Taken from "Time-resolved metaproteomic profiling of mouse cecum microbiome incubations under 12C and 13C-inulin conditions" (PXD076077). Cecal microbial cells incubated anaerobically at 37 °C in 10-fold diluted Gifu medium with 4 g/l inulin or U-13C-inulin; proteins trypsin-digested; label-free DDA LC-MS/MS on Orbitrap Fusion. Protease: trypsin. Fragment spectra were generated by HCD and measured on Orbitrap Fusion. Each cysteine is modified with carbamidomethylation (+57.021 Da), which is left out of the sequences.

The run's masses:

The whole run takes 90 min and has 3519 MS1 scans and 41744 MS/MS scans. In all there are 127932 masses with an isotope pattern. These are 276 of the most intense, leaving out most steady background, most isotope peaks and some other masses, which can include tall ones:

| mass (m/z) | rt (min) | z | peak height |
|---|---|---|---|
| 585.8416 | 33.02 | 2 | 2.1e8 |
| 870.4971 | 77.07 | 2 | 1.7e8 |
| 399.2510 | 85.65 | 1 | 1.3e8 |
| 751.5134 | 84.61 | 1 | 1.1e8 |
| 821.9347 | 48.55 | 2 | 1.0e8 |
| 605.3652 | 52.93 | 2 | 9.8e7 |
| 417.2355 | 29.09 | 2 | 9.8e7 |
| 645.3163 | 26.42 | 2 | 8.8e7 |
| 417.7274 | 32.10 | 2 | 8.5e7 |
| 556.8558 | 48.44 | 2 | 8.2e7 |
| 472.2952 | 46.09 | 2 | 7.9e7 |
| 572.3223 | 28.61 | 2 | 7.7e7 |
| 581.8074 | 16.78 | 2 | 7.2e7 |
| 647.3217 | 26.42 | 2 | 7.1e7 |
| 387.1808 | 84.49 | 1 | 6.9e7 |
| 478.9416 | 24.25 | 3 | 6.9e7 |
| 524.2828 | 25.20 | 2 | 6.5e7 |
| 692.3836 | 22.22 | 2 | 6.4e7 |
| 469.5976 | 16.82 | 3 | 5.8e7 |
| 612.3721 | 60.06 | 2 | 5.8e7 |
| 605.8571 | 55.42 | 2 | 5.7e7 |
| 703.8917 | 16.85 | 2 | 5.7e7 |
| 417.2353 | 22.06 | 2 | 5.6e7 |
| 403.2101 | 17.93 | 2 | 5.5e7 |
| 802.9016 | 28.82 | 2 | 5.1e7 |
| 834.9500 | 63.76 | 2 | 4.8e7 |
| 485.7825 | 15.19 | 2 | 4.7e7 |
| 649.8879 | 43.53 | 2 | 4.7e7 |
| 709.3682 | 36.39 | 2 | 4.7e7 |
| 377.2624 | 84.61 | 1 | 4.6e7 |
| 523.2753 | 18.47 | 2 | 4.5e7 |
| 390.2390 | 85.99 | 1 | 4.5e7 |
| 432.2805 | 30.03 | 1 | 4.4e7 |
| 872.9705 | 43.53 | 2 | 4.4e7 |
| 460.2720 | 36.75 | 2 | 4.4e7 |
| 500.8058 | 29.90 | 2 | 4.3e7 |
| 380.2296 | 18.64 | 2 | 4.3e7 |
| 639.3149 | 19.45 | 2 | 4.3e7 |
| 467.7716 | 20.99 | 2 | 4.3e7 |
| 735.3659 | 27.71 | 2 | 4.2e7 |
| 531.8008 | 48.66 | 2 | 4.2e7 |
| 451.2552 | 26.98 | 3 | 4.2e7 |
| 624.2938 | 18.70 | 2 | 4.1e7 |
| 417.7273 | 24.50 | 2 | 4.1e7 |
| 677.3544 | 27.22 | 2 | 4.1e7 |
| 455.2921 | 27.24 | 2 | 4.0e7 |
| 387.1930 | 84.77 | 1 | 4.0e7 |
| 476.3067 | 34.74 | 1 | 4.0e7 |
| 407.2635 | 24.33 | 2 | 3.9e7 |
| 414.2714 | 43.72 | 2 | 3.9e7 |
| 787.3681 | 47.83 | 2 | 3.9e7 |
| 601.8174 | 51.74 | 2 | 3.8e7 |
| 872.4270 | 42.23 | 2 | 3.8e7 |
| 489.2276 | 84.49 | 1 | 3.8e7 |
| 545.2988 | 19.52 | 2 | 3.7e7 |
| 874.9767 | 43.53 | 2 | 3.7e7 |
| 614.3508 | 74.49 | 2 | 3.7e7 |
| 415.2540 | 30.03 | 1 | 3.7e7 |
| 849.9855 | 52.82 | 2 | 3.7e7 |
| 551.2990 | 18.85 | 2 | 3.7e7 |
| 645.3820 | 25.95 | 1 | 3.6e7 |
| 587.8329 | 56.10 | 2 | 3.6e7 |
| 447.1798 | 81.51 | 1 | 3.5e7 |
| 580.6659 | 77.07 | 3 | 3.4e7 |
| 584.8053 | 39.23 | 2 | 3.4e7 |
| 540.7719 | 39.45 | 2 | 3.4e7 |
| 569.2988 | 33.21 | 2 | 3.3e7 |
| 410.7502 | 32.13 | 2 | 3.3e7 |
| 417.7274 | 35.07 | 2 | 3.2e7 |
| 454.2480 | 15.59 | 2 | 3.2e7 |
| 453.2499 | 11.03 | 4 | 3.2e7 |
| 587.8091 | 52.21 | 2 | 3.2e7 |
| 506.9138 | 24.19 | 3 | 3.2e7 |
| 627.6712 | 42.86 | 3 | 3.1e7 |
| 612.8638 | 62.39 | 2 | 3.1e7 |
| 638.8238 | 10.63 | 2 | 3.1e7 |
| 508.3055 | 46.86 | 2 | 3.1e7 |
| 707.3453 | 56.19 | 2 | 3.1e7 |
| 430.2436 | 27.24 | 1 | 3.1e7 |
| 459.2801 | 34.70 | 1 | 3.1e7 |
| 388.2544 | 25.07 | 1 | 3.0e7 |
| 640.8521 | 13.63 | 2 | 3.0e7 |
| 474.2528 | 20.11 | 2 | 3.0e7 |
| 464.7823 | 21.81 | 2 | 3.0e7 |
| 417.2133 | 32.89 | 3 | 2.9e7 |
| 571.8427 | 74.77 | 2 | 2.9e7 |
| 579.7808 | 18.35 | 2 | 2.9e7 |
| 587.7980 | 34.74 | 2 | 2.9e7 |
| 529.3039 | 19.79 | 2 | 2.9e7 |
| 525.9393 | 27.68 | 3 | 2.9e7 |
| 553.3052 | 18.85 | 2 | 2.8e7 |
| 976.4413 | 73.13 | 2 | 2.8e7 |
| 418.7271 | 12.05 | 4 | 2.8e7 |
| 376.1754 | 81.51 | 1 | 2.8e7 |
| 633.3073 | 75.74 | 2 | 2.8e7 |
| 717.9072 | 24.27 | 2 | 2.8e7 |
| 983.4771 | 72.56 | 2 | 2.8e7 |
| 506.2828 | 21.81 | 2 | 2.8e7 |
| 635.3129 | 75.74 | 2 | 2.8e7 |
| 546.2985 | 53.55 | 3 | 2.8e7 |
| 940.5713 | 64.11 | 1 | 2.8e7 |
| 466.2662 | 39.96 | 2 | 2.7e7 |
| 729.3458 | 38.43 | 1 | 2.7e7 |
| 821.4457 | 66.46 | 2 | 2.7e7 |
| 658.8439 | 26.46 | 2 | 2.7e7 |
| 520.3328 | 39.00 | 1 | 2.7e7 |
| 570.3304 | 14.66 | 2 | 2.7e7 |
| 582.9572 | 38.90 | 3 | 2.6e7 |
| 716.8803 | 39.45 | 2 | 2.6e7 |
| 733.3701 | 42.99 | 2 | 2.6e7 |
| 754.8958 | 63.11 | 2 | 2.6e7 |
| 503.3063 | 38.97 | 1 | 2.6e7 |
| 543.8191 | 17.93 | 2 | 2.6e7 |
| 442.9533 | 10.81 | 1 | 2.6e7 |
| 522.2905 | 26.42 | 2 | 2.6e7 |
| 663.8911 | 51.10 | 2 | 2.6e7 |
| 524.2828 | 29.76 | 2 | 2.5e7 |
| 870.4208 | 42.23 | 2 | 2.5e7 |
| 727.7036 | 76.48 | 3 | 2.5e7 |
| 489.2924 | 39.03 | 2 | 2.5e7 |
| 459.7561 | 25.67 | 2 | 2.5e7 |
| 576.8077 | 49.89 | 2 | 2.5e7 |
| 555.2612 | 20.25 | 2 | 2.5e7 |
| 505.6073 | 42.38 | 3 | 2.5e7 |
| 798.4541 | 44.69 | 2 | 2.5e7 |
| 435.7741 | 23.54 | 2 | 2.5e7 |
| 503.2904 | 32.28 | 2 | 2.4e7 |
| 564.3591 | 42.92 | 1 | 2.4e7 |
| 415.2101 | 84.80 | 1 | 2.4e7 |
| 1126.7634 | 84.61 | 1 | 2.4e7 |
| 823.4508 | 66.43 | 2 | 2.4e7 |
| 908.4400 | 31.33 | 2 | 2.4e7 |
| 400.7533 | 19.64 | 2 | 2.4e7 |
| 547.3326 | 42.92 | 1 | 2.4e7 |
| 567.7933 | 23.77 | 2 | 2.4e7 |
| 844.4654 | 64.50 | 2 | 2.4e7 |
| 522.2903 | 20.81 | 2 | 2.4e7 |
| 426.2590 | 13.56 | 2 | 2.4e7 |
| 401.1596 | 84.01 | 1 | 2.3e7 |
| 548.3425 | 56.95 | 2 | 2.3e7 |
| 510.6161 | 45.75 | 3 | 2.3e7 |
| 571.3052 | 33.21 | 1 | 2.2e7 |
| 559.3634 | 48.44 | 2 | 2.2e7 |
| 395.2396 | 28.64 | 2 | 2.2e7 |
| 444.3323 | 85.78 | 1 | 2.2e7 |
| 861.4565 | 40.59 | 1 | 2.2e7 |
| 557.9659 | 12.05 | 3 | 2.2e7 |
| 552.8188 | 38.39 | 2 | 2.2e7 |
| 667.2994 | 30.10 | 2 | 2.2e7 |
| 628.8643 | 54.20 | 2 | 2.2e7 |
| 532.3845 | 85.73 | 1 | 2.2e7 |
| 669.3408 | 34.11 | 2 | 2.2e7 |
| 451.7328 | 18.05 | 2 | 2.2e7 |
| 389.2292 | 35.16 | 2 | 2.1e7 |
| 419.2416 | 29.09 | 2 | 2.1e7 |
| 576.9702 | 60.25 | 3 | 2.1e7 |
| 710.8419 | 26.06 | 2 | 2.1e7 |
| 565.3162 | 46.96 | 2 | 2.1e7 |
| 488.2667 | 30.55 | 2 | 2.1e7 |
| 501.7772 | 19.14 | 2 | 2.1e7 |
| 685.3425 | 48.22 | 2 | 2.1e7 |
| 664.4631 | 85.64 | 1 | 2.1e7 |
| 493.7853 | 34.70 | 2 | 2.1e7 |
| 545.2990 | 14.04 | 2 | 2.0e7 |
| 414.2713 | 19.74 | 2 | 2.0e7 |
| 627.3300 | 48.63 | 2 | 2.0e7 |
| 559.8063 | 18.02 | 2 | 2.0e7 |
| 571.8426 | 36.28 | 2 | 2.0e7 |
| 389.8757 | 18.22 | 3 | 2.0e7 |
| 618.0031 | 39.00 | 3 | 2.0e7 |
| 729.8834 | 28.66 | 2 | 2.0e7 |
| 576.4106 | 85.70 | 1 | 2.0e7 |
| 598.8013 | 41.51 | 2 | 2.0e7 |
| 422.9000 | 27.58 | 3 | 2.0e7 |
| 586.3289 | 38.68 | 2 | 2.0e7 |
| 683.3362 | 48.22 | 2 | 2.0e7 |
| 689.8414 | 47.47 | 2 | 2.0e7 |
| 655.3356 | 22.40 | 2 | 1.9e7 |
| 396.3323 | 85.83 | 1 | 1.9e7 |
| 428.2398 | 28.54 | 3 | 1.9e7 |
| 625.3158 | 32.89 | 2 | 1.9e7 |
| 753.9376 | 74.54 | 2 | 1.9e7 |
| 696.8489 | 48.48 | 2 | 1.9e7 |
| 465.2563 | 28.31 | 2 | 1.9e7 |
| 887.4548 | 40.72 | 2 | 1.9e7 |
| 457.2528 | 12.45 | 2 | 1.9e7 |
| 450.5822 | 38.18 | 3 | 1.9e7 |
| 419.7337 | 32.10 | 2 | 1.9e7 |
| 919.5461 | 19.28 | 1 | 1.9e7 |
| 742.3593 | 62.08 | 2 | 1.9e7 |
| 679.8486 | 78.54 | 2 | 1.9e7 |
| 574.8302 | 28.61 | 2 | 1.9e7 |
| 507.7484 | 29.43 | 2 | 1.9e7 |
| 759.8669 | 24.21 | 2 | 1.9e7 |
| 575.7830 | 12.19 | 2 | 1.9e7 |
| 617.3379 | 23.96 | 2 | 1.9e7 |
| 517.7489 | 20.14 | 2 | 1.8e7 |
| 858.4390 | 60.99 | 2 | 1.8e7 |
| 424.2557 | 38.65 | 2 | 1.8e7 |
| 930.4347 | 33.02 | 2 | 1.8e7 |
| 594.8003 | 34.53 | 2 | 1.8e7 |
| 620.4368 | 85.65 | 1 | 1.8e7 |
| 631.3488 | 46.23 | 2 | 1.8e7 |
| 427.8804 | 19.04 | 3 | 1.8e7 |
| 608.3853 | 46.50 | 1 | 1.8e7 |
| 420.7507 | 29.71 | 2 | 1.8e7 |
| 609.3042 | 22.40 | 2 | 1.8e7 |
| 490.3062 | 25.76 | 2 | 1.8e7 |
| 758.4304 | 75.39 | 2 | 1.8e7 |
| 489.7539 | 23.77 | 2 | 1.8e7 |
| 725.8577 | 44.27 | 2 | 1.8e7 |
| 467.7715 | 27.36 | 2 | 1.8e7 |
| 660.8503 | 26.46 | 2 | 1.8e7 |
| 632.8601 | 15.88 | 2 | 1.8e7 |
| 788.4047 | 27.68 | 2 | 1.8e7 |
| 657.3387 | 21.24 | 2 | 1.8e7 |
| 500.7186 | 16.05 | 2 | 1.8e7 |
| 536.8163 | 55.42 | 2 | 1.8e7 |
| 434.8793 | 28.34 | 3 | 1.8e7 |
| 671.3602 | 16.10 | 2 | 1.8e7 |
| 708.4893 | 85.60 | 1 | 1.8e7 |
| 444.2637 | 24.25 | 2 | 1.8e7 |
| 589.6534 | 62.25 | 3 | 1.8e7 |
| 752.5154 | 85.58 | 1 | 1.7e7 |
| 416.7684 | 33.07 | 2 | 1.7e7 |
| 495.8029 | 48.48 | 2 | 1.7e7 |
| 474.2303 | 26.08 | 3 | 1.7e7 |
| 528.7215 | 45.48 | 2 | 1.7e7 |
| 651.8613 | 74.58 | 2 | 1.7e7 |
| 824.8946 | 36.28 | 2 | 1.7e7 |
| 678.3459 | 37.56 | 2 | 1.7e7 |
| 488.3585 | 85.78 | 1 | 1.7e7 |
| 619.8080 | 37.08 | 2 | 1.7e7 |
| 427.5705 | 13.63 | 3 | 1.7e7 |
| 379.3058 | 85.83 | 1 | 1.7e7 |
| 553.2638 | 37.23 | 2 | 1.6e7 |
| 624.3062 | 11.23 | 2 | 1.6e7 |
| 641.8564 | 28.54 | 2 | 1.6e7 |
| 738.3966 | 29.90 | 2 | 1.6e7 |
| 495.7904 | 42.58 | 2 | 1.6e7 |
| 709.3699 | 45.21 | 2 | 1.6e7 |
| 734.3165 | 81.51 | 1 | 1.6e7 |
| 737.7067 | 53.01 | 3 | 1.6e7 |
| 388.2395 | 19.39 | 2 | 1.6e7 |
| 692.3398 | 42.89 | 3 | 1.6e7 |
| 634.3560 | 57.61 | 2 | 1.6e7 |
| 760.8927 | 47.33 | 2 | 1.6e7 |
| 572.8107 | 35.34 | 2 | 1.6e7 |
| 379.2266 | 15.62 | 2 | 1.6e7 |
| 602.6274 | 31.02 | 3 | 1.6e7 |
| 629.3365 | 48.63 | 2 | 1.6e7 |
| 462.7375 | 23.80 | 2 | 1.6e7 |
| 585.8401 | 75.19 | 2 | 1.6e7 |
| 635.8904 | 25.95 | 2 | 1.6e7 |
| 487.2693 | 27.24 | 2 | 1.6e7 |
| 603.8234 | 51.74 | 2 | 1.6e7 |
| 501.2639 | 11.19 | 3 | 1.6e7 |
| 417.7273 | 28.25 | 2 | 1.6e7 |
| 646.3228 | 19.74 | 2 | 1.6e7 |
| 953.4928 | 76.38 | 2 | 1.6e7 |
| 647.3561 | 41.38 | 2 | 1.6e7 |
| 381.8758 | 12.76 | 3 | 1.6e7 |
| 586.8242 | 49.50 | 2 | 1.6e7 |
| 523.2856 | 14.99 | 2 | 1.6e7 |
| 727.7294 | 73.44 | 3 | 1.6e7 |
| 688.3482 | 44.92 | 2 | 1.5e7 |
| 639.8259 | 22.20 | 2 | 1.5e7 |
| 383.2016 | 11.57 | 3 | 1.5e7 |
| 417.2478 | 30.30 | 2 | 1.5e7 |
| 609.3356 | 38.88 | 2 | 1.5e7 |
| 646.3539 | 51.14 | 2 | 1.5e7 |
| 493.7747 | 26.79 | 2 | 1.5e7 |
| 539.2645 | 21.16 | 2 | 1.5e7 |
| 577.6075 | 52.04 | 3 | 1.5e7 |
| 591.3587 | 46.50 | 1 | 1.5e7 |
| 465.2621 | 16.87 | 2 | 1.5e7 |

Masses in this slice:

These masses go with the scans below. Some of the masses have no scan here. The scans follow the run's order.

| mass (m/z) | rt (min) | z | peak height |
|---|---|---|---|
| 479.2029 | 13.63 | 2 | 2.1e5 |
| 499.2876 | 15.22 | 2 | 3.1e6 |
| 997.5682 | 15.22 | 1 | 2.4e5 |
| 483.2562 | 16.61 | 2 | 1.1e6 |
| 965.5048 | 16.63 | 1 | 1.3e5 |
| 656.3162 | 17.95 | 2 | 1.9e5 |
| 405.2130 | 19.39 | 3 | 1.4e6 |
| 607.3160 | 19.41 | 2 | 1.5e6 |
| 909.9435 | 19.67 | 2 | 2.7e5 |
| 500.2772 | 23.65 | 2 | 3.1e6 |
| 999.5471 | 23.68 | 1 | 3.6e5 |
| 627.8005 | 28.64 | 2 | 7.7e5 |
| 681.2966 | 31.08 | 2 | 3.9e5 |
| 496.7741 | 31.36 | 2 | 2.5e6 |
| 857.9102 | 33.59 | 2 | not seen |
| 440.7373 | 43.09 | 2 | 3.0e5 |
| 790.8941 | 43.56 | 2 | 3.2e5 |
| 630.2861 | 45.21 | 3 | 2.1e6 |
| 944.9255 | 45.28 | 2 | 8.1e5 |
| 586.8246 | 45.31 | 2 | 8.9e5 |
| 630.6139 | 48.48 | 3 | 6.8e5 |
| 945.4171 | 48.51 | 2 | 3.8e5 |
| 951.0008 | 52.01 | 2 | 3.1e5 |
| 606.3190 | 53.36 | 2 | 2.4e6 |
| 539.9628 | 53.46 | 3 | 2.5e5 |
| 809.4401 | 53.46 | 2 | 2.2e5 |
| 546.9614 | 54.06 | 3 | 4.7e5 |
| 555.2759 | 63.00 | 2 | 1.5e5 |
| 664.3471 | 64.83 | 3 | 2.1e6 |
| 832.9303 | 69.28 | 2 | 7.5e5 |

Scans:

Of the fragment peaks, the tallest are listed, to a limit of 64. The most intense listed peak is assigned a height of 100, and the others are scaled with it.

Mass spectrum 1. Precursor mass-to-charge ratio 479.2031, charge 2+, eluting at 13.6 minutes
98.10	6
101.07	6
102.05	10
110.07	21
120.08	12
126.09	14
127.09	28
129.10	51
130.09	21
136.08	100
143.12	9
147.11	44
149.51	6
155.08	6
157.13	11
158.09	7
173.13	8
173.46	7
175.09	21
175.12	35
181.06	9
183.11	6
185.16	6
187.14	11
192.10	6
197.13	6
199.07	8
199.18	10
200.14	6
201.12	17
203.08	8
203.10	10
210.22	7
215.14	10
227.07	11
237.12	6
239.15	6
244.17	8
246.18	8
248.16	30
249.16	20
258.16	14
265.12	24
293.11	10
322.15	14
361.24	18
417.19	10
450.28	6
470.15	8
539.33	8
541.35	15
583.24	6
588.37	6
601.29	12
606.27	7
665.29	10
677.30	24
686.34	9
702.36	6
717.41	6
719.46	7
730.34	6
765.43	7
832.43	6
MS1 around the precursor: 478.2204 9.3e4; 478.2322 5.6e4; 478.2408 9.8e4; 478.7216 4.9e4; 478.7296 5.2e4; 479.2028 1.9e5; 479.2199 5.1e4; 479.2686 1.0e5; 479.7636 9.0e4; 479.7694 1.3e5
Fragment matches: y(1) = 175.12 | y(2) = 322.15 | y(5) = 665.29 | b(2) = 293.11 | y(1)-NH3 = 158.09 | y(2)-CH4SO = 258.16 | y(5)-CH4SO = 601.29 | y(6)-CH4SO = 730.34 | a(2) = 265.12 | imm. E = 102.05 | imm. Y = 136.08
Rank 1: YEIDDM(+15.99)R 0.85

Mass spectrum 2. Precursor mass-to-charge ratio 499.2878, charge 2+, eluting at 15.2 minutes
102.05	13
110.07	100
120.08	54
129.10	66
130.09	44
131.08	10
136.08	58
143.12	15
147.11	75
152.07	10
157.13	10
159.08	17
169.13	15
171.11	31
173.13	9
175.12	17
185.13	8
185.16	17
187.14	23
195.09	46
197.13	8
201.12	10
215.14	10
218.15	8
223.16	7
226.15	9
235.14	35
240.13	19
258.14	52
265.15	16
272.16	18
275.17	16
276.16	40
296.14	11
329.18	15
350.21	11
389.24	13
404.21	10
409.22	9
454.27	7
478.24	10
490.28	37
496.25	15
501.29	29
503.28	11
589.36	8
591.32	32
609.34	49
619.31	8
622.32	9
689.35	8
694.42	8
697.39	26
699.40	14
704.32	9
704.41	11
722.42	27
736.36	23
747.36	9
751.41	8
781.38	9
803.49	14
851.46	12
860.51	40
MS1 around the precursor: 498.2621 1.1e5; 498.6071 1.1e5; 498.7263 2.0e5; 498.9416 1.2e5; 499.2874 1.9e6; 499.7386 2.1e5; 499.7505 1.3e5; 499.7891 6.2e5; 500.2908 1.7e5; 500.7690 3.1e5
Fragment matches: y(1) = 147.11 | y(2) = 276.16 | y(3) = 389.24 | y(5) = 589.36 | y(7) = 803.49 | y(8) = 860.51 | b(2) = 195.09 | b(3) = 296.14 | b(4) = 409.22 | b(5) = 496.25 | b(6) = 609.34 | b(7) = 722.42 | b(8) = 851.46 | y(1)-H2O = 129.10 | y(1)-NH3 = 130.09 | y(2)-H2O = 258.14 | b(5)-H2O = 478.24 | b(6)-H2O = 591.32 | b(7)-H2O = 704.41 | a(7) = 694.42 | precursor-H2O++ = 490.28 | int. GT-CO = 131.08 | int. GT = 159.08 | int. IS-CO = 173.13 | int. TI-CO = 187.14 | int. TI-H2O = 197.13 | int. IS = 201.12 | int. TI = 215.14 | int. GTI = 272.16 | imm. E = 102.05 | imm. H = 110.07
Rank 1: HGTISLIEK 0.99

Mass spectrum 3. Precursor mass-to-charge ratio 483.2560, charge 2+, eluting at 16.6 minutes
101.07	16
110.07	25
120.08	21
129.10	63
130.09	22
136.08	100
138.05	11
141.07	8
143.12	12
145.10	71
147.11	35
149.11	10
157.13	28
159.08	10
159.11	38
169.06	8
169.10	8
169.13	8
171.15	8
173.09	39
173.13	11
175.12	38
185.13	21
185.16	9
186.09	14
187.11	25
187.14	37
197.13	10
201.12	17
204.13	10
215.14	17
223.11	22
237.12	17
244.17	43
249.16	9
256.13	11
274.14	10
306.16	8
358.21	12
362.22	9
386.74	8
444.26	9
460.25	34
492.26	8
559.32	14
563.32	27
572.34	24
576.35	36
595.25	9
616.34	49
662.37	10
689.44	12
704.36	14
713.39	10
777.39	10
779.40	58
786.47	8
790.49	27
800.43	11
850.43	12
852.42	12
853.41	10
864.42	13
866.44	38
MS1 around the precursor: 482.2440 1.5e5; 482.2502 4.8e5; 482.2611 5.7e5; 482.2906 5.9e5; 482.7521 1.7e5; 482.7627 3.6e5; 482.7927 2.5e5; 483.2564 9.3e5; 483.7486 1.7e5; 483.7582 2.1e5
Fragment matches: y(1) = 175.12 | y(4) = 460.25 | y(5) = 559.32 | y(6) = 616.34 | y(7) = 779.40 | y(8) = 866.44 | b(2) = 187.11 | b(2)-H2O = 169.10 | a(2) = 159.11 | imm. Y = 136.08
Rank 1: VSYGVGVER 0.99

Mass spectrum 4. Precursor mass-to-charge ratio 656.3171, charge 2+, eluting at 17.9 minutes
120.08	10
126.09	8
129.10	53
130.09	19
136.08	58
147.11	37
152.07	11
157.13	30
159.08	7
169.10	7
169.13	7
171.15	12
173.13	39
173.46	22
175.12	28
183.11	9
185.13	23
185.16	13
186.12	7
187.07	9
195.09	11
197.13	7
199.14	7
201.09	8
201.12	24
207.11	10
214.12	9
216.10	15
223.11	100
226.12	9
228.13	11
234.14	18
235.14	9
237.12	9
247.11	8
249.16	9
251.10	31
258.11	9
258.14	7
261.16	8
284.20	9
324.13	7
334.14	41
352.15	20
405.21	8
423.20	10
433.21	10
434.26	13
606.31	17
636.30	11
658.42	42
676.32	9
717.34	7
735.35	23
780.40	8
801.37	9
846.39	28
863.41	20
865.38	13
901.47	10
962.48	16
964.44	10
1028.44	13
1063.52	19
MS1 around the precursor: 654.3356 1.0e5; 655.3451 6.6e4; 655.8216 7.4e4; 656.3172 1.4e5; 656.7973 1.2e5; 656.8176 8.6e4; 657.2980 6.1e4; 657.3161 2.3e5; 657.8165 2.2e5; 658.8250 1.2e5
Fragment matches: y(1) = 175.12 | y(3) = 433.21 | y(7) = 865.38 | y(8) = 1028.44 | b(2) = 185.13 | b(3) = 284.20 | y(7)-CH4SO = 801.37 | y(8)-CH4SO = 964.44 | a(2) = 157.13 | imm. Y = 136.08
Rank 1: AIVYSM(+15.99)TPEER 0.99
Further peaks fit a co-eluting peptide: SYTVQEGDSLSK (2+), giving y(1) = 147.11 | y(2) = 234.14 | b(2) = 251.10 | b(3) = 352.15 | y(4) = 434.26 | y(6) = 606.31 | y(7) = 735.35 | y(8) = 863.41 | y(9) = 962.48

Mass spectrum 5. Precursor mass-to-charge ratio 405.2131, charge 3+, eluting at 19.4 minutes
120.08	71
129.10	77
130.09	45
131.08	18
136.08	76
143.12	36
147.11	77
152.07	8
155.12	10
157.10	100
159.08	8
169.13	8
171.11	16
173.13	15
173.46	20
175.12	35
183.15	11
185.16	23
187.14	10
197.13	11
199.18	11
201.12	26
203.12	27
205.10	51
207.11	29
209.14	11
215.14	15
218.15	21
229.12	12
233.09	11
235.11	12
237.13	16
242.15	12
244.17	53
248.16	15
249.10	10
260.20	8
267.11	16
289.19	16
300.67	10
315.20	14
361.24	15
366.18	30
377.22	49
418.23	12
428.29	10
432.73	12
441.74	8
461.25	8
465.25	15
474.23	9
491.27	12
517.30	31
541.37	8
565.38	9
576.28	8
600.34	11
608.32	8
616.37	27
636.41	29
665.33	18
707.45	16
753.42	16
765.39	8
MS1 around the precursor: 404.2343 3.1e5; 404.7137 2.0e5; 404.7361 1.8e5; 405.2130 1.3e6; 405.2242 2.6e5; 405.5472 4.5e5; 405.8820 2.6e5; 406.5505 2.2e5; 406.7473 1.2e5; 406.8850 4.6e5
Fragment matches: y(1) = 147.11 | y(2) = 218.15 | y(3) = 289.19 | y(4) = 418.23 | y(5) = 517.30 | y(6) = 616.37 | y(7) = 753.42 | y(7)++ = 377.22 | y(8)++ = 441.74 | y(9)++ = 491.27 | b(2) = 233.09 | y(1)-H2O = 129.10 | y(1)-NH3 = 130.09 | y(2)-NH3 = 201.12 | y(8)-H2O++ = 432.73 | a(2) = 205.10 | int. VEH = 366.18 | int. VEHV = 465.25
Rank 1: TMVEHVVEAAK 0.99

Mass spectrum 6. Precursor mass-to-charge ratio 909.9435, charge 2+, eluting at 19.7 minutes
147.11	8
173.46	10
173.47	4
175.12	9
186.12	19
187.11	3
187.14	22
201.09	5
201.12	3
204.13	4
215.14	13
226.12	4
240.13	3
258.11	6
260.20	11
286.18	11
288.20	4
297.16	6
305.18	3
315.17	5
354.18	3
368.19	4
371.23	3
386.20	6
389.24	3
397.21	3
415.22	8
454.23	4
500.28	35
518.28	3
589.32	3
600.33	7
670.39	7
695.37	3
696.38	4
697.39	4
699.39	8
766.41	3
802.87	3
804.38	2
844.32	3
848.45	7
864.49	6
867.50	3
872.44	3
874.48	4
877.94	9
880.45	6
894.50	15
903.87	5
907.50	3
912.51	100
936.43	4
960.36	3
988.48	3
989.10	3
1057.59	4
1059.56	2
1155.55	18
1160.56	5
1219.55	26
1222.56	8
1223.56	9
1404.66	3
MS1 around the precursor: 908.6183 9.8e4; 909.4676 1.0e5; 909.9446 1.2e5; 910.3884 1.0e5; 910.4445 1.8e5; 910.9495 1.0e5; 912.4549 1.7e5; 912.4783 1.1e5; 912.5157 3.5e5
Fragment matches: y(1) = 147.11 | y(2) = 260.20 | y(3) = 389.24 | y(4) = 518.28 | y(5) = 589.32 | y(8) = 936.43 | y(11) = 1219.55 | y(13) = 1404.66 | y(15)++ = 802.87 | b(2) = 215.14 | b(3) = 286.18 | b(4) = 415.22 | b(6) = 600.33 | b(7) = 697.39 | y(3)-H2O = 371.23 | y(8)-CH4SO = 872.44 | y(11)-CH4SO = 1155.55 | b(4)-H2O = 397.21 | b(5)-H2O = 454.23 | a(2) = 187.14 | precursor-CH4SO++ = 877.94 | int. AEG = 258.11 | int. EGK-H2O = 297.16 | int. EGK = 315.17 | int. AEGK = 386.20
Rank 1: TIAEGKPADM(+15.99)EAAEELK 0.99

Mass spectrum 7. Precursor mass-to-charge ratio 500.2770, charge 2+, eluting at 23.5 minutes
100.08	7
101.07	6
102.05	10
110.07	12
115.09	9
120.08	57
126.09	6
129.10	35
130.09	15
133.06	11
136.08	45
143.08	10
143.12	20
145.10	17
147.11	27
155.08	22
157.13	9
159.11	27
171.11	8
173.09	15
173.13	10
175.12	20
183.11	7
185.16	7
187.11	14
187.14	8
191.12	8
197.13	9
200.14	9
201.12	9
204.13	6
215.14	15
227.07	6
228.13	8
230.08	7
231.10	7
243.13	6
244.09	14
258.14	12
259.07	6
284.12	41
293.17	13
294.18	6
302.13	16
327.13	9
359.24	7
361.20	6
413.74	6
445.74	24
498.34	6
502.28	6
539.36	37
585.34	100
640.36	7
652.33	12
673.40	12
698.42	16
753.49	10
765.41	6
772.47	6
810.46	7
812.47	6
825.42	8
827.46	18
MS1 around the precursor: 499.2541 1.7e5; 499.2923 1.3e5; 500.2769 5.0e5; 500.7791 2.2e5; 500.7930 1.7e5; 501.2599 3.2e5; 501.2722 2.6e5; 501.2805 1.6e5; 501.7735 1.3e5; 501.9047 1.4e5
Fragment matches: y(1) = 175.12 | y(3) = 359.24 | y(5) = 585.34 | y(5)++ = 293.17 | y(6) = 698.42 | y(7) = 827.46 | b(2) = 173.09 | b(3) = 302.13 | b(2)-H2O = 155.08 | b(3)-H2O = 284.12 | a(2) = 145.10 | imm. E = 102.05
Rank 1: ATEIPEAIR 0.99

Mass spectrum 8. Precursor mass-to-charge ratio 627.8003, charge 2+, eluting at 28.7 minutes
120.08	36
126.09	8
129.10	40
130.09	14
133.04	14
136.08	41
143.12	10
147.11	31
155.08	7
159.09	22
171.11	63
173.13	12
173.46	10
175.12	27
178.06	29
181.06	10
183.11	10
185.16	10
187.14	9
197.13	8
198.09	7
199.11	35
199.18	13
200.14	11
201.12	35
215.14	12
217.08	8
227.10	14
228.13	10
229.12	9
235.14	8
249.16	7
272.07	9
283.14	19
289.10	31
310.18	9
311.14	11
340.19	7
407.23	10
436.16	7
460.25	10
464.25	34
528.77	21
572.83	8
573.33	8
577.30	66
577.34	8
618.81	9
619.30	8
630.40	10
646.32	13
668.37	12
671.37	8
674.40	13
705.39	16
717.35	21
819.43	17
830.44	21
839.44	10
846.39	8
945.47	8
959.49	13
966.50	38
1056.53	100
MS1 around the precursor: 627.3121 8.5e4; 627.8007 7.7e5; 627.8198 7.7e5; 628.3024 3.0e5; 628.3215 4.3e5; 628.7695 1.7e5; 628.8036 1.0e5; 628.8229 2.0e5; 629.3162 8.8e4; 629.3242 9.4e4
Fragment matches: y(1) = 147.11 | y(2) = 310.18 | y(3) = 407.23 | y(4) = 464.25 | y(5) = 577.34 | y(7) = 705.39 | y(8) = 819.43 | y(9) = 966.50 | b(2) = 289.10 | b(3) = 436.16 | y(1)-H2O = 129.10 | y(1)-NH3 = 130.09 | b(2)-NH3 = 272.07 | a(1) = 133.04 | imm. F = 120.08 | imm. Y = 136.08
Rank 1: CQFNGAIGPYK 0.99
Further peaks fit a co-eluting peptide: TPPELAADVADR (2+), giving y(1) = 175.12 | b(2) = 199.11 | y(4) = 460.25 | y(6) = 646.32 | y(7) = 717.35 | y(8) = 830.44 | y(9) = 959.49 | y(10) = 1056.53

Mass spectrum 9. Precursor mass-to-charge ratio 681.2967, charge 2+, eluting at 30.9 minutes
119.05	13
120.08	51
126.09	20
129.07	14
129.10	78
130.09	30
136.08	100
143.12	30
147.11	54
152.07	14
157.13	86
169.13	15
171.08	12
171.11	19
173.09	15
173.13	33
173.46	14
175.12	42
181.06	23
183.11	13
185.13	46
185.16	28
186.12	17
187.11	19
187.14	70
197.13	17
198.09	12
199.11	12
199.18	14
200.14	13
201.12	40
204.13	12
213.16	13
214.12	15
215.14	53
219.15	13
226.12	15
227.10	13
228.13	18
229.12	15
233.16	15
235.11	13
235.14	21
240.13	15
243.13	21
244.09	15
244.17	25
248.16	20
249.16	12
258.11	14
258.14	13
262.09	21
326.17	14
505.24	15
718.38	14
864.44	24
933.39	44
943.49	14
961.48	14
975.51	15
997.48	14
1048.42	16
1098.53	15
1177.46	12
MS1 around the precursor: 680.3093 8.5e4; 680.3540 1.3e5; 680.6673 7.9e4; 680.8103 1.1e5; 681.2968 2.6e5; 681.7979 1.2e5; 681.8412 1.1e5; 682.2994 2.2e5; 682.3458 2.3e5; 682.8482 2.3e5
Fragment matches: no assignments
Rank 1: no confident match

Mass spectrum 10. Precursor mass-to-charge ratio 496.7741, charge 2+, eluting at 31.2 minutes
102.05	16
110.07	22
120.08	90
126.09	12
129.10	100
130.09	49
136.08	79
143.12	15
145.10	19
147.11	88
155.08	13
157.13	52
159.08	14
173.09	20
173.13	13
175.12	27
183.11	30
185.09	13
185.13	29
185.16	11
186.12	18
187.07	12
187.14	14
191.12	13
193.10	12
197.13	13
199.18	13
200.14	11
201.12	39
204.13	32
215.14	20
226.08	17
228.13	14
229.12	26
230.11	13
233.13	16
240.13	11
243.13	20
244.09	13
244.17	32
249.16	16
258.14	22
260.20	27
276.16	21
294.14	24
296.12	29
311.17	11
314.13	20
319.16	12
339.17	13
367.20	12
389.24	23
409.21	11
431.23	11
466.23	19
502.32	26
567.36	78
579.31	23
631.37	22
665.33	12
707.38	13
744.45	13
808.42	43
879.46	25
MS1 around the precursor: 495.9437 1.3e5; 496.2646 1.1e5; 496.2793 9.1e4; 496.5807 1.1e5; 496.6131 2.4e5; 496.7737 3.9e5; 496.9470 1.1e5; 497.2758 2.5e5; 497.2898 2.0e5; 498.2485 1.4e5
Fragment matches: y(1) = 147.11 | y(3) = 319.16 | y(4) = 466.23 | y(5) = 579.31 | y(6) = 707.38 | y(7) = 808.42 | y(8) = 879.46 | b(2) = 185.13 | y(1)-H2O = 129.10 | y(1)-NH3 = 130.09 | y(8)-H2O++ = 431.23 | a(2) = 157.13 | imm. F = 120.08
Rank 1: LATQLFGDK 0.99

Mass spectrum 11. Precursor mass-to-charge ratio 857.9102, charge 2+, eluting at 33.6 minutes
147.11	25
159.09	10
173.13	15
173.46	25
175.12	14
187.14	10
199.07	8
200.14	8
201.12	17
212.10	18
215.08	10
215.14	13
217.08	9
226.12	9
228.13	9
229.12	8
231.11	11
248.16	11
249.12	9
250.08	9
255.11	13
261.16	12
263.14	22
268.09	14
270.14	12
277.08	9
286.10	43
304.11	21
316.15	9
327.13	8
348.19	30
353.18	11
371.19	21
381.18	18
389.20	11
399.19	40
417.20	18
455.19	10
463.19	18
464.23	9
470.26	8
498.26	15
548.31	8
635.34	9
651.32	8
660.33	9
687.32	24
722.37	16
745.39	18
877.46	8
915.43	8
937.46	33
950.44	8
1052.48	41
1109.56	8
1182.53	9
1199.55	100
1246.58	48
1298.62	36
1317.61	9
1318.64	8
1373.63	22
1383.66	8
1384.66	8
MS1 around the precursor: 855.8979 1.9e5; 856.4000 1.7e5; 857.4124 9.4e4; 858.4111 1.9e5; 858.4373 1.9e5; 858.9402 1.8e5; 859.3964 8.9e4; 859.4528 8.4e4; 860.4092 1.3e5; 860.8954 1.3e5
Fragment matches: y(1) = 147.11 | y(2) = 261.16 | y(3) = 348.19 | y(5) = 548.31 | y(6) = 635.34 | y(7) = 722.37 | y(9) = 937.46 | y(10) = 1052.48 | y(11) = 1199.55 | y(12) = 1298.62 | b(2) = 217.08 | b(3) = 304.11 | b(4) = 417.20 | y(11)-NH3 = 1182.53 | b(2)-H2O = 199.07 | b(3)-H2O = 286.10 | b(4)-H2O = 399.19 | b(5)-H2O = 498.26 | a(4) = 389.20 | int. SL-CO = 173.13 | int. SL = 201.12
Rank 1: ESSLVFDSQSSSISNK 0.99

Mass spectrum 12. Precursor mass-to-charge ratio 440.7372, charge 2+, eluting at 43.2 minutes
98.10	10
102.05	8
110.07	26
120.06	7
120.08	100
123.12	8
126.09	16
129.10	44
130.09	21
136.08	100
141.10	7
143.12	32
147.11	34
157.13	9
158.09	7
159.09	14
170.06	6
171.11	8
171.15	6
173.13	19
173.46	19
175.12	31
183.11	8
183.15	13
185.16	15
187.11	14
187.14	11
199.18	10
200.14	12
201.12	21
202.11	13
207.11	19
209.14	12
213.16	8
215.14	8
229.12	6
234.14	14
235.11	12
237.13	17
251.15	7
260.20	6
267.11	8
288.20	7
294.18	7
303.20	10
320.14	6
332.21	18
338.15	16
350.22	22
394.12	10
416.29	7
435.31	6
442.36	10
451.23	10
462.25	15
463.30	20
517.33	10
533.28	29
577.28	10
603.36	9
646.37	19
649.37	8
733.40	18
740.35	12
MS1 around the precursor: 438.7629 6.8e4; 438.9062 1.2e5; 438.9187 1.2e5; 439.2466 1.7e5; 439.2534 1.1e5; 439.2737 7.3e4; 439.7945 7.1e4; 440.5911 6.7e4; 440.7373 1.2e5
Fragment matches: y(1) = 175.12 | y(3) = 462.25 | y(4) = 533.28 | y(5) = 646.37 | y(6) = 733.40 | b(2) = 235.11 | y(1)-NH3 = 158.09 | a(2) = 207.11 | imm. F = 120.08 | imm. W = 159.09
Rank 1: FSIAWTR 0.80

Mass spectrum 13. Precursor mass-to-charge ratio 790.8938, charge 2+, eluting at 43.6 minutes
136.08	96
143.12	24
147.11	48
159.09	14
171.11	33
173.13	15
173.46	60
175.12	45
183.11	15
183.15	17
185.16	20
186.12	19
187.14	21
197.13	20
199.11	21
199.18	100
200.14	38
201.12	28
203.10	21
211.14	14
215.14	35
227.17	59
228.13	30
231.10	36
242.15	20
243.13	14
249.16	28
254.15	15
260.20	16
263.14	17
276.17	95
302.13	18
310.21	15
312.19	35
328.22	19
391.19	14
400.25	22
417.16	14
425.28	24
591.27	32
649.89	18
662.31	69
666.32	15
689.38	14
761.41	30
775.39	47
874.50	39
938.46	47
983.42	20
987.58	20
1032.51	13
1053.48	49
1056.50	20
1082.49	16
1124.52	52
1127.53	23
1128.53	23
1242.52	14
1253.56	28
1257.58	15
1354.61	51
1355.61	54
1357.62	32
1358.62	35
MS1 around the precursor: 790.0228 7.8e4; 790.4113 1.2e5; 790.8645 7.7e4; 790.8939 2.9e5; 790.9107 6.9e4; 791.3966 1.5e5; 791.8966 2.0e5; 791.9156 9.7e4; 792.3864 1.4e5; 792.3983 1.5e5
Fragment matches: y(1) = 175.12 | y(2) = 276.17 | y(3) = 391.19 | y(5) = 591.27 | y(6) = 662.31 | y(7) = 775.39 | y(8) = 938.46 | y(9) = 1053.48 | y(10) = 1124.52 | y(11) = 1253.56 | y(12) = 1354.61 | b(2) = 227.17 | b(3) = 328.22 | b(3)-H2O = 310.21 | a(2) = 199.18 | int. LT-CO = 187.14 | int. LT-H2O = 197.13 | int. TE-CO = 203.10 | int. LT = 215.14 | int. TE = 231.10 | int. TEA = 302.13 | int. TEAD = 417.16 | imm. Y = 136.08 | y(12) iso1 = 1355.61
Rank 1: ILTEADYIAAEDTR 0.99

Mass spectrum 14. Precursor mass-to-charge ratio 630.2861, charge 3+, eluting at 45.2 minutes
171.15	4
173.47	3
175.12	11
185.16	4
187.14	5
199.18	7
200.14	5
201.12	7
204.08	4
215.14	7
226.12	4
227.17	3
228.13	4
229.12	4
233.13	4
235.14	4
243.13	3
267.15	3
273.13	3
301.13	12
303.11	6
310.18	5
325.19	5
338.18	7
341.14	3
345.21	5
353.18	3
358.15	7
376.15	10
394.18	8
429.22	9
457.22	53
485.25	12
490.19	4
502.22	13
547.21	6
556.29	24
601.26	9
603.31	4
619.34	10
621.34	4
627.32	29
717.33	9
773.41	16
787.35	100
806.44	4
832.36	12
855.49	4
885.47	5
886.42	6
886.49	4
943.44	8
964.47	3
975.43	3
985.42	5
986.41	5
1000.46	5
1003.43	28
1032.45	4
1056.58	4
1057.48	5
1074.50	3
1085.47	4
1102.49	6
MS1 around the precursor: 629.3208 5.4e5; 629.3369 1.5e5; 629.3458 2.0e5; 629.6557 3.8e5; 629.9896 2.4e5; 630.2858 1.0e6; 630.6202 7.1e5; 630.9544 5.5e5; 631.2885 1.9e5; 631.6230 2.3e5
Fragment matches: y(1) = 175.12 | y(2) = 338.18 | y(3) = 485.25 | y(4) = 556.29 | y(5) = 627.32 | y(6) = 787.35 | y(6)++ = 394.18 | y(7) = 886.42 | y(8) = 943.44 | y(9) = 1057.48 | b(2) = 301.13 | b(3) = 358.15 | b(4) = 457.22 | b(6) = 717.33 | b(7) = 832.36 | b(9) = 1003.43 | b(9)++ = 502.22 | b(10) = 1102.49 | b(9)-H2O = 985.42 | b(10)-NH3 = 1085.47 | a(2) = 273.13 | a(4) = 429.22 | a(9) = 975.43 | a(10) = 1074.50 | int. CAA = 303.11 | int. PYD = 376.15 | int. PYDN = 490.19 | int. PYDNG = 547.21
Rank 1: HYGVPYDNGVCAAFYR 0.99
Further peaks fit a co-eluting peptide: DLKDLDDANIGLNGSPTK (3+), giving b(2) = 229.12 | y(3) = 345.21 | y(6) = 603.31 | y(8) = 773.41 | b(9) = 1000.46

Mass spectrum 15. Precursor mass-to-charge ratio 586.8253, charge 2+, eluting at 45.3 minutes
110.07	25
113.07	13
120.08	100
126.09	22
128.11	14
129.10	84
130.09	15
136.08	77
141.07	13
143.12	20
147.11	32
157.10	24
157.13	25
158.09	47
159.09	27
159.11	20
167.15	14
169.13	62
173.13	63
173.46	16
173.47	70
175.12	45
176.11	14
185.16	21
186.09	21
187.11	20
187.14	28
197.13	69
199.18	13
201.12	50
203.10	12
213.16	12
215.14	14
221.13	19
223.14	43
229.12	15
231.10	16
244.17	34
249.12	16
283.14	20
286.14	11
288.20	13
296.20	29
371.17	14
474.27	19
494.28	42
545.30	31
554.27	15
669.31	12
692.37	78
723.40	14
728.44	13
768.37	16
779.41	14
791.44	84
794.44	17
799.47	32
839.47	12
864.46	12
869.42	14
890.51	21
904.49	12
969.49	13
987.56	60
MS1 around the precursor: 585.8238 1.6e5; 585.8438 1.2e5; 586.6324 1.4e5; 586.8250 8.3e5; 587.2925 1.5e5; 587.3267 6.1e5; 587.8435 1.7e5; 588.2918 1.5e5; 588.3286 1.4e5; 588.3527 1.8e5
Fragment matches: y(1) = 175.12 | y(4) = 474.27 | y(5) = 545.30 | y(6) = 692.37 | y(7) = 791.44 | y(8) = 890.51 | y(9) = 987.56 | y(9)++ = 494.28 | b(2) = 186.09 | b(3) = 283.14 | a(2) = 158.09 | int. PVV = 296.20 | imm. F = 120.08
Rank 1: NAPVVFALEGR 0.99

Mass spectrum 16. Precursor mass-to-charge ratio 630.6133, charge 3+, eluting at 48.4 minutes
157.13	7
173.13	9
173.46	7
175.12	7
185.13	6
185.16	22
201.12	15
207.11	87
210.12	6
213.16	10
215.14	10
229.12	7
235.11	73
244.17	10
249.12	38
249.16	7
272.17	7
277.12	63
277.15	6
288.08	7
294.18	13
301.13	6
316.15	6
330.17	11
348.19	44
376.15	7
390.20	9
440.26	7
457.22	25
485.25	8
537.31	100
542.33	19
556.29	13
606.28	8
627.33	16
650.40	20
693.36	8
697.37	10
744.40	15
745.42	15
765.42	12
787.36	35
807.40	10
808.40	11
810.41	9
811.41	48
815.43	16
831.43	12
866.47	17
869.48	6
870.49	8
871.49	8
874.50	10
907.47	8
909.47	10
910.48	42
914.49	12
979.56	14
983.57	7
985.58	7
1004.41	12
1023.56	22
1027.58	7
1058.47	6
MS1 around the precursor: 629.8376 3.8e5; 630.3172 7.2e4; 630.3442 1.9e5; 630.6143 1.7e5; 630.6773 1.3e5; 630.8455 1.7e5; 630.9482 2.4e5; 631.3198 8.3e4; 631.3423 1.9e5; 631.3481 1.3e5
Against scan 14, the neutral mass is about 0.98 Da heavier. Shared peaks include scan 14's b(2), b(4), y(1), y(3), y(4), y(5) and y(6). Moved by the same mass: that scan's b(9) to 1004.41, y(9) to 1058.47.
Fragment matches: y(1) = 175.12 | y(3) = 485.25 | y(4) = 556.29 | y(5) = 627.33 | y(6) = 787.36 | y(9) = 1058.47 | b(2) = 301.13 | b(4) = 457.22 | b(9) = 1004.41
Rank 1: HYGVPYDN(+0.98)GVCAAFYR 0.90

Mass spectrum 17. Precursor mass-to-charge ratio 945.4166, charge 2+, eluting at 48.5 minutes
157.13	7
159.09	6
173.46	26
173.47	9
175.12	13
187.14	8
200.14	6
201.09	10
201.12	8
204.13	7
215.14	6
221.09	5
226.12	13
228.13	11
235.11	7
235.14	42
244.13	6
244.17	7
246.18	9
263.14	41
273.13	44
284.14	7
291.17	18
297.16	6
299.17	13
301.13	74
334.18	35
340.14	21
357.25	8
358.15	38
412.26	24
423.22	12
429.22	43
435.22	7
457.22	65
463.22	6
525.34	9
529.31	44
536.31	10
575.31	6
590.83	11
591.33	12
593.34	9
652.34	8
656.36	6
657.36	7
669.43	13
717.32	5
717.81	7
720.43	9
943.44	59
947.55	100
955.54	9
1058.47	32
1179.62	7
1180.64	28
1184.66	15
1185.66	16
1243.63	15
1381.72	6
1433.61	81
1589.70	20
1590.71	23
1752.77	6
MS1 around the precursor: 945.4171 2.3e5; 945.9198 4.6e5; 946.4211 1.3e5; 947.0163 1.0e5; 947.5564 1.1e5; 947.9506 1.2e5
The same neutral mass as scan 16, in a different charge state and at about the same time. The peaks in common include that scan's b(2), b(4), y(1) and y(9).
Fragment matches: y(1) = 175.12 | y(8) = 943.44 | y(9) = 1058.47 | y(12) = 1433.61 | y(12)++ = 717.32 | y(14) = 1589.70 | y(15) = 1752.77 | b(2) = 301.13 | b(3) = 358.15 | b(4) = 457.22 | b(3)-H2O = 340.14 | a(2) = 273.13 | a(4) = 429.22 | y(12)++ iso1 = 717.81 | y(14) iso1 = 1590.71
Rank 1: HYGVPYDN(+0.98)GVCAAFYR 0.90

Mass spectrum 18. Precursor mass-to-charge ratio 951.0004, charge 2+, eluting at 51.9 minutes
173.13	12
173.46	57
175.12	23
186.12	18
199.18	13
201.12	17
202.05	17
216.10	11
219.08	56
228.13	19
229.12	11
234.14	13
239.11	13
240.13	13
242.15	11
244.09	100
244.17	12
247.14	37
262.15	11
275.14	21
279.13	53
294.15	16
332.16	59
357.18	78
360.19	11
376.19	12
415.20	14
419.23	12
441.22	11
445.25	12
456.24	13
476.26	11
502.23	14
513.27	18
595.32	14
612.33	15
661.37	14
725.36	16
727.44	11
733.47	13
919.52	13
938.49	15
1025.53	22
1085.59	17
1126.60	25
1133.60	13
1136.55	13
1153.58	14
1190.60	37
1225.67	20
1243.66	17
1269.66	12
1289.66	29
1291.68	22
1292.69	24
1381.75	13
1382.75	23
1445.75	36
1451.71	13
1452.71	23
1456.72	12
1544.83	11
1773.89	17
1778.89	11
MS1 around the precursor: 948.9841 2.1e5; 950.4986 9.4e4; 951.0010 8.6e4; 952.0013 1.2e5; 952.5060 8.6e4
Fragment matches: no assignments
Rank 1: unassigned

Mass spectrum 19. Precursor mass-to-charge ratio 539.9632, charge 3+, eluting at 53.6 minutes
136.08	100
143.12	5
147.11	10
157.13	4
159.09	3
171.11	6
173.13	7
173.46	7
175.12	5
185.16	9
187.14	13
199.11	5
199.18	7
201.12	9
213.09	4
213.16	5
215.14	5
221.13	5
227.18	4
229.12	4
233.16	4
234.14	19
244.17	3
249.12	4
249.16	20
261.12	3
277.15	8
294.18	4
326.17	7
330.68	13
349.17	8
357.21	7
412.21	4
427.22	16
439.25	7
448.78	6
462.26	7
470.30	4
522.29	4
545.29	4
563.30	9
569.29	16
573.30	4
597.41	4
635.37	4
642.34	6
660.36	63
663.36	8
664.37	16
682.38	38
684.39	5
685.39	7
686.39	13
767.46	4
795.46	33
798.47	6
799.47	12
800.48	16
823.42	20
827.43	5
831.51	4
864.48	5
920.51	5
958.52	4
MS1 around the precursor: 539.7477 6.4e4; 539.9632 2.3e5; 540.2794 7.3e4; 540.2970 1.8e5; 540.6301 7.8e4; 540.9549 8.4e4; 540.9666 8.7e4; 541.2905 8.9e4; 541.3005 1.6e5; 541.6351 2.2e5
Fragment matches: y(1) = 147.11 | y(2) = 234.14 | y(3) = 349.17 | y(4) = 462.26 | y(5) = 563.30 | y(6) = 660.36 | y(6)++ = 330.68 | y(7) = 823.42 | y(7)++ = 412.21 | b(3) = 357.21 | b(5) = 569.29 | b(6) = 682.38 | b(7) = 795.46 | b(8) = 958.52 | y(5)-H2O = 545.29 | y(6)-H2O = 642.34 | b(6)-H2O = 664.37 | a(7) = 767.46 | int. PT-CO = 171.11 | int. TL-CO = 187.14 | int. PT = 199.11 | int. IL-CO = 199.18 | int. DL-CO = 201.12 | int. PD = 213.09 | int. TL = 215.14 | int. IL = 227.18 | int. DL = 229.12 | int. LY-CO = 249.16 | int. YP = 261.12 | int. LY = 277.15 | int. DLP = 326.17 | int. PTLD = 427.22 | int. LPDI = 439.25 | imm. Y = 136.08
Rank 1: KDLPDILYPTLDSK 0.99

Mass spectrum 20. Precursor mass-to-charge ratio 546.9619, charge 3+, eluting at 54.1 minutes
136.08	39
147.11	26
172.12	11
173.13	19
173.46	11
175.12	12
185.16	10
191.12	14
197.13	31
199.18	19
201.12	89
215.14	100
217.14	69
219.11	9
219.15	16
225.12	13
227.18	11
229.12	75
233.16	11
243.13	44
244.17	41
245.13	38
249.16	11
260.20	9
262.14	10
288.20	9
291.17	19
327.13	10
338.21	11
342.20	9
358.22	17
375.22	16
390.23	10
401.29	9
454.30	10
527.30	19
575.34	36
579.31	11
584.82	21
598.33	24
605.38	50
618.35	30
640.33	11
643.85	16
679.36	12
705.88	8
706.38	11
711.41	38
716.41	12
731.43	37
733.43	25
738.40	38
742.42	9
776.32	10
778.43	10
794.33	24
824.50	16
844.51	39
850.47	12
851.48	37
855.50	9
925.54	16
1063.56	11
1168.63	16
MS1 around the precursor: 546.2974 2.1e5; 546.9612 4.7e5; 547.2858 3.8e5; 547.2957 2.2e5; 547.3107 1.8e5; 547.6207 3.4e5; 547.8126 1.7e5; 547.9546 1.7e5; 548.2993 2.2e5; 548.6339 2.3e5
Fragment matches: y(1) = 147.11 | y(3) = 291.17 | y(4) = 390.23 | y(5) = 527.30 | y(6) = 598.33 | y(7) = 711.41 | y(8) = 824.50 | y(9) = 925.54 | y(12) = 1168.63 | y(12)++ = 584.82 | y(14)++ = 705.88 | b(2) = 229.12 | b(3) = 342.20 | y(13)-H2O++ = 640.33 | a(2) = 201.12 | y(14)++ iso1 = 706.38
Rank 1: VELEN(+0.98)GATILAHVSGK 0.95

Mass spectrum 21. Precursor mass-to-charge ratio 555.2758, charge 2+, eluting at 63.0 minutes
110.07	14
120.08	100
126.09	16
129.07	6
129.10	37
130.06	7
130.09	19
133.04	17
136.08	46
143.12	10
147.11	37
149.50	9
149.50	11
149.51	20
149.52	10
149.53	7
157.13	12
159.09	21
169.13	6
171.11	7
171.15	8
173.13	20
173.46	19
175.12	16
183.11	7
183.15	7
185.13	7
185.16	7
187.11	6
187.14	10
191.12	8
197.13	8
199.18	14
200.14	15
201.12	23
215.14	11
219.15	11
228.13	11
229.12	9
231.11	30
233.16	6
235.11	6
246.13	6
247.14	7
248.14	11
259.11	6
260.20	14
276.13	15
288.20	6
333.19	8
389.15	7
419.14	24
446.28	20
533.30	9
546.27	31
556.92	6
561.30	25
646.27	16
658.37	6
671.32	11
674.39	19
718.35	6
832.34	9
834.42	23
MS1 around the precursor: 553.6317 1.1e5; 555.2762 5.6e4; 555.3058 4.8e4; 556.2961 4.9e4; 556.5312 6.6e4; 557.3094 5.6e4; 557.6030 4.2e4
Fragment matches: y(1) = 147.11 | y(2) = 260.20 | y(3) = 446.28 | y(4) = 561.30 | y(5) = 674.39 | y(6) = 834.42 | b(2) = 276.13 | y(1)-H2O = 129.10 | y(1)-NH3 = 130.09 | b(2)-NH3 = 259.11 | b(3)-NH3 = 419.14 | b(5)-H2O = 646.27 | b(6)-H2O = 832.34 | a(2) = 248.14 | precursor-H2O++ = 546.27 | int. ID-CO = 201.12 | int. ID = 229.12 | int. CID = 389.15 | imm. F = 120.08 | imm. C(cam) = 133.04 | imm. W = 159.09
Rank 1: QFCIDWLK 0.99

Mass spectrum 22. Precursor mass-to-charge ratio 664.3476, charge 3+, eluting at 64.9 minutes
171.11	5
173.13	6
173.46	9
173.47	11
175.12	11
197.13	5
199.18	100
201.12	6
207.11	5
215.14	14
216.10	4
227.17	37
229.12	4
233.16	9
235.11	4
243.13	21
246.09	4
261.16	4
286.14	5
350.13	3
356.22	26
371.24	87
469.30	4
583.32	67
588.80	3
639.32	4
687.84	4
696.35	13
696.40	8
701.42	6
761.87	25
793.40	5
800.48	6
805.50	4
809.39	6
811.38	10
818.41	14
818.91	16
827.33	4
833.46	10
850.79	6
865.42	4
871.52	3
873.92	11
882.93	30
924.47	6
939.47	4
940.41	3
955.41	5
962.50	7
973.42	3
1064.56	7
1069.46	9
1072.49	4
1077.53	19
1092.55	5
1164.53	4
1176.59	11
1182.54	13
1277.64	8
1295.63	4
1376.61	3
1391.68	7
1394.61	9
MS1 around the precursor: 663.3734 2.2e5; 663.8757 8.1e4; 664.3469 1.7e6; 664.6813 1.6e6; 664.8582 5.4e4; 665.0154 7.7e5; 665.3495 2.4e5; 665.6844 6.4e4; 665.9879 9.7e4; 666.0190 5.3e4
Fragment matches: y(1) = 175.12 | y(3) = 371.24 | y(5) = 583.32 | y(6) = 696.40 | b(2) = 227.17 | b(3) = 356.22 | b(4) = 469.30 | a(2) = 199.18 | int. AV = 171.11 | int. PV = 197.13 | int. LE-CO = 215.14 | int. LE = 243.13 | int. DAV = 286.14
Rank 1: ILELM(+15.99)DAVDNYIPDPVR isolated at M+2 0.55; ILELM(+15.99)DAVDN(+0.98)YIPDPVR isolated at M+1 0.10
A deamidated peptide is hard to tell from a heavier isotope of the unmodified one.

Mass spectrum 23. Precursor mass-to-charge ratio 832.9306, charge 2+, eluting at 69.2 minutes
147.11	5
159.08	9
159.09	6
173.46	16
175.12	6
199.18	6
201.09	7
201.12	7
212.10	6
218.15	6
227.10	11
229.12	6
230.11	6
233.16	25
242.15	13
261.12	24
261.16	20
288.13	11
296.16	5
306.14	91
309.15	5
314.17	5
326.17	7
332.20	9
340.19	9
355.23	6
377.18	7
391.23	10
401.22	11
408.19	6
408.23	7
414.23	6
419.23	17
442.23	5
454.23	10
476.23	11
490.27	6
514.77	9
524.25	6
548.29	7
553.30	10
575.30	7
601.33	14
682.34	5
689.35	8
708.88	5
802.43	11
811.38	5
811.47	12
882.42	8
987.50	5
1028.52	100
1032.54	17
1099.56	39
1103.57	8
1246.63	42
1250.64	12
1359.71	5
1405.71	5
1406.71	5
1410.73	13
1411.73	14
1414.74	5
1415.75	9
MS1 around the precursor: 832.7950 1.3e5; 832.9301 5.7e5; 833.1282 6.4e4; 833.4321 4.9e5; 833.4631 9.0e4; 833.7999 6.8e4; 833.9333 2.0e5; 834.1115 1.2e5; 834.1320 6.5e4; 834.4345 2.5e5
Fragment matches: y(1) = 147.11 | y(2) = 218.15 | y(4) = 476.23 | y(5) = 575.30 | y(6) = 689.35 | y(7) = 802.43 | y(9) = 1028.52 | y(9)++ = 514.77 | y(10) = 1099.56 | y(11) = 1246.63 | y(12) = 1359.71 | b(2) = 159.08 | b(3) = 306.14 | b(4) = 419.23 | y(2)-NH3 = 201.12 | b(3)-H2O = 288.13 | b(4)-H2O = 401.22 | b(5)-H2O = 548.29 | a(4) = 391.23 | int. EA = 201.09 | int. PE = 227.10 | int. VE = 229.12 | int. FI-CO = 233.16 | int. FI = 261.16 | int. AFI = 332.20 | int. PEL = 340.19 | int. FIF = 408.23 | int. PELN = 454.23 | int. PELNV = 553.30 | int. PELNVE = 682.34
Rank 1: SAFIFAPELNVEEAK 0.99

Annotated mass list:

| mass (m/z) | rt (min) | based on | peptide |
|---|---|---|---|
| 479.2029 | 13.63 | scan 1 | YEIDDM(+15.99)R |
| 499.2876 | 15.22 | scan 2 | HGTISLIEK |
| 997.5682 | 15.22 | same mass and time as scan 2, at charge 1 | HGTISLIEK |
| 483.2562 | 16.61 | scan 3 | VSYGVGVER |
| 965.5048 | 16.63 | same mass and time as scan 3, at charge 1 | VSYGVGVER |
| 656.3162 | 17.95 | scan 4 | AIVYSM(+15.99)TPEER |
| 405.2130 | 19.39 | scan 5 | TMVEHVVEAAK |
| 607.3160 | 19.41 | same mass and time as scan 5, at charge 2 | TMVEHVVEAAK |
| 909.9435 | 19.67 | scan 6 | TIAEGKPADM(+15.99)EAAEELK |
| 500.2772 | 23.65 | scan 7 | ATEIPEAIR |
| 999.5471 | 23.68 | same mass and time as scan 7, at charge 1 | ATEIPEAIR |
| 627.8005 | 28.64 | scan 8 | CQFNGAIGPYK |
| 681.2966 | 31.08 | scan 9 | no label |
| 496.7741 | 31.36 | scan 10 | LATQLFGDK |
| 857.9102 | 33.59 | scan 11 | ESSLVFDSQSSSISNK |
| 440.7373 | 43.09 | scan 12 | FSIAWTR (uncertain) |
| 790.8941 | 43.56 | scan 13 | ILTEADYIAAEDTR |
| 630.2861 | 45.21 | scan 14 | HYGVPYDNGVCAAFYR |
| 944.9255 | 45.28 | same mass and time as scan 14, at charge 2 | HYGVPYDNGVCAAFYR |
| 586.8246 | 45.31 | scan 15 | NAPVVFALEGR |
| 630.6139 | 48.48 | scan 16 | HYGVPYDN(+0.98)GVCAAFYR |
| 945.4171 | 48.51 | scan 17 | HYGVPYDN(+0.98)GVCAAFYR |
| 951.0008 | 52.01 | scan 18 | no label |
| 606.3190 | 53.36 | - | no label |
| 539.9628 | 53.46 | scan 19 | KDLPDILYPTLDSK |
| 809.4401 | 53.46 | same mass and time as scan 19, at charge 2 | KDLPDILYPTLDSK |
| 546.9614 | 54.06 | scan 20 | VELEN(+0.98)GATILAHVSGK |
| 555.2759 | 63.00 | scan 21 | QFCIDWLK |
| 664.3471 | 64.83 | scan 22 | ILELM(+15.99)DAVDNYIPDPVR isolated at M+2 (uncertain) |
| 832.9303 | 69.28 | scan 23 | SAFIFAPELNVEEAK |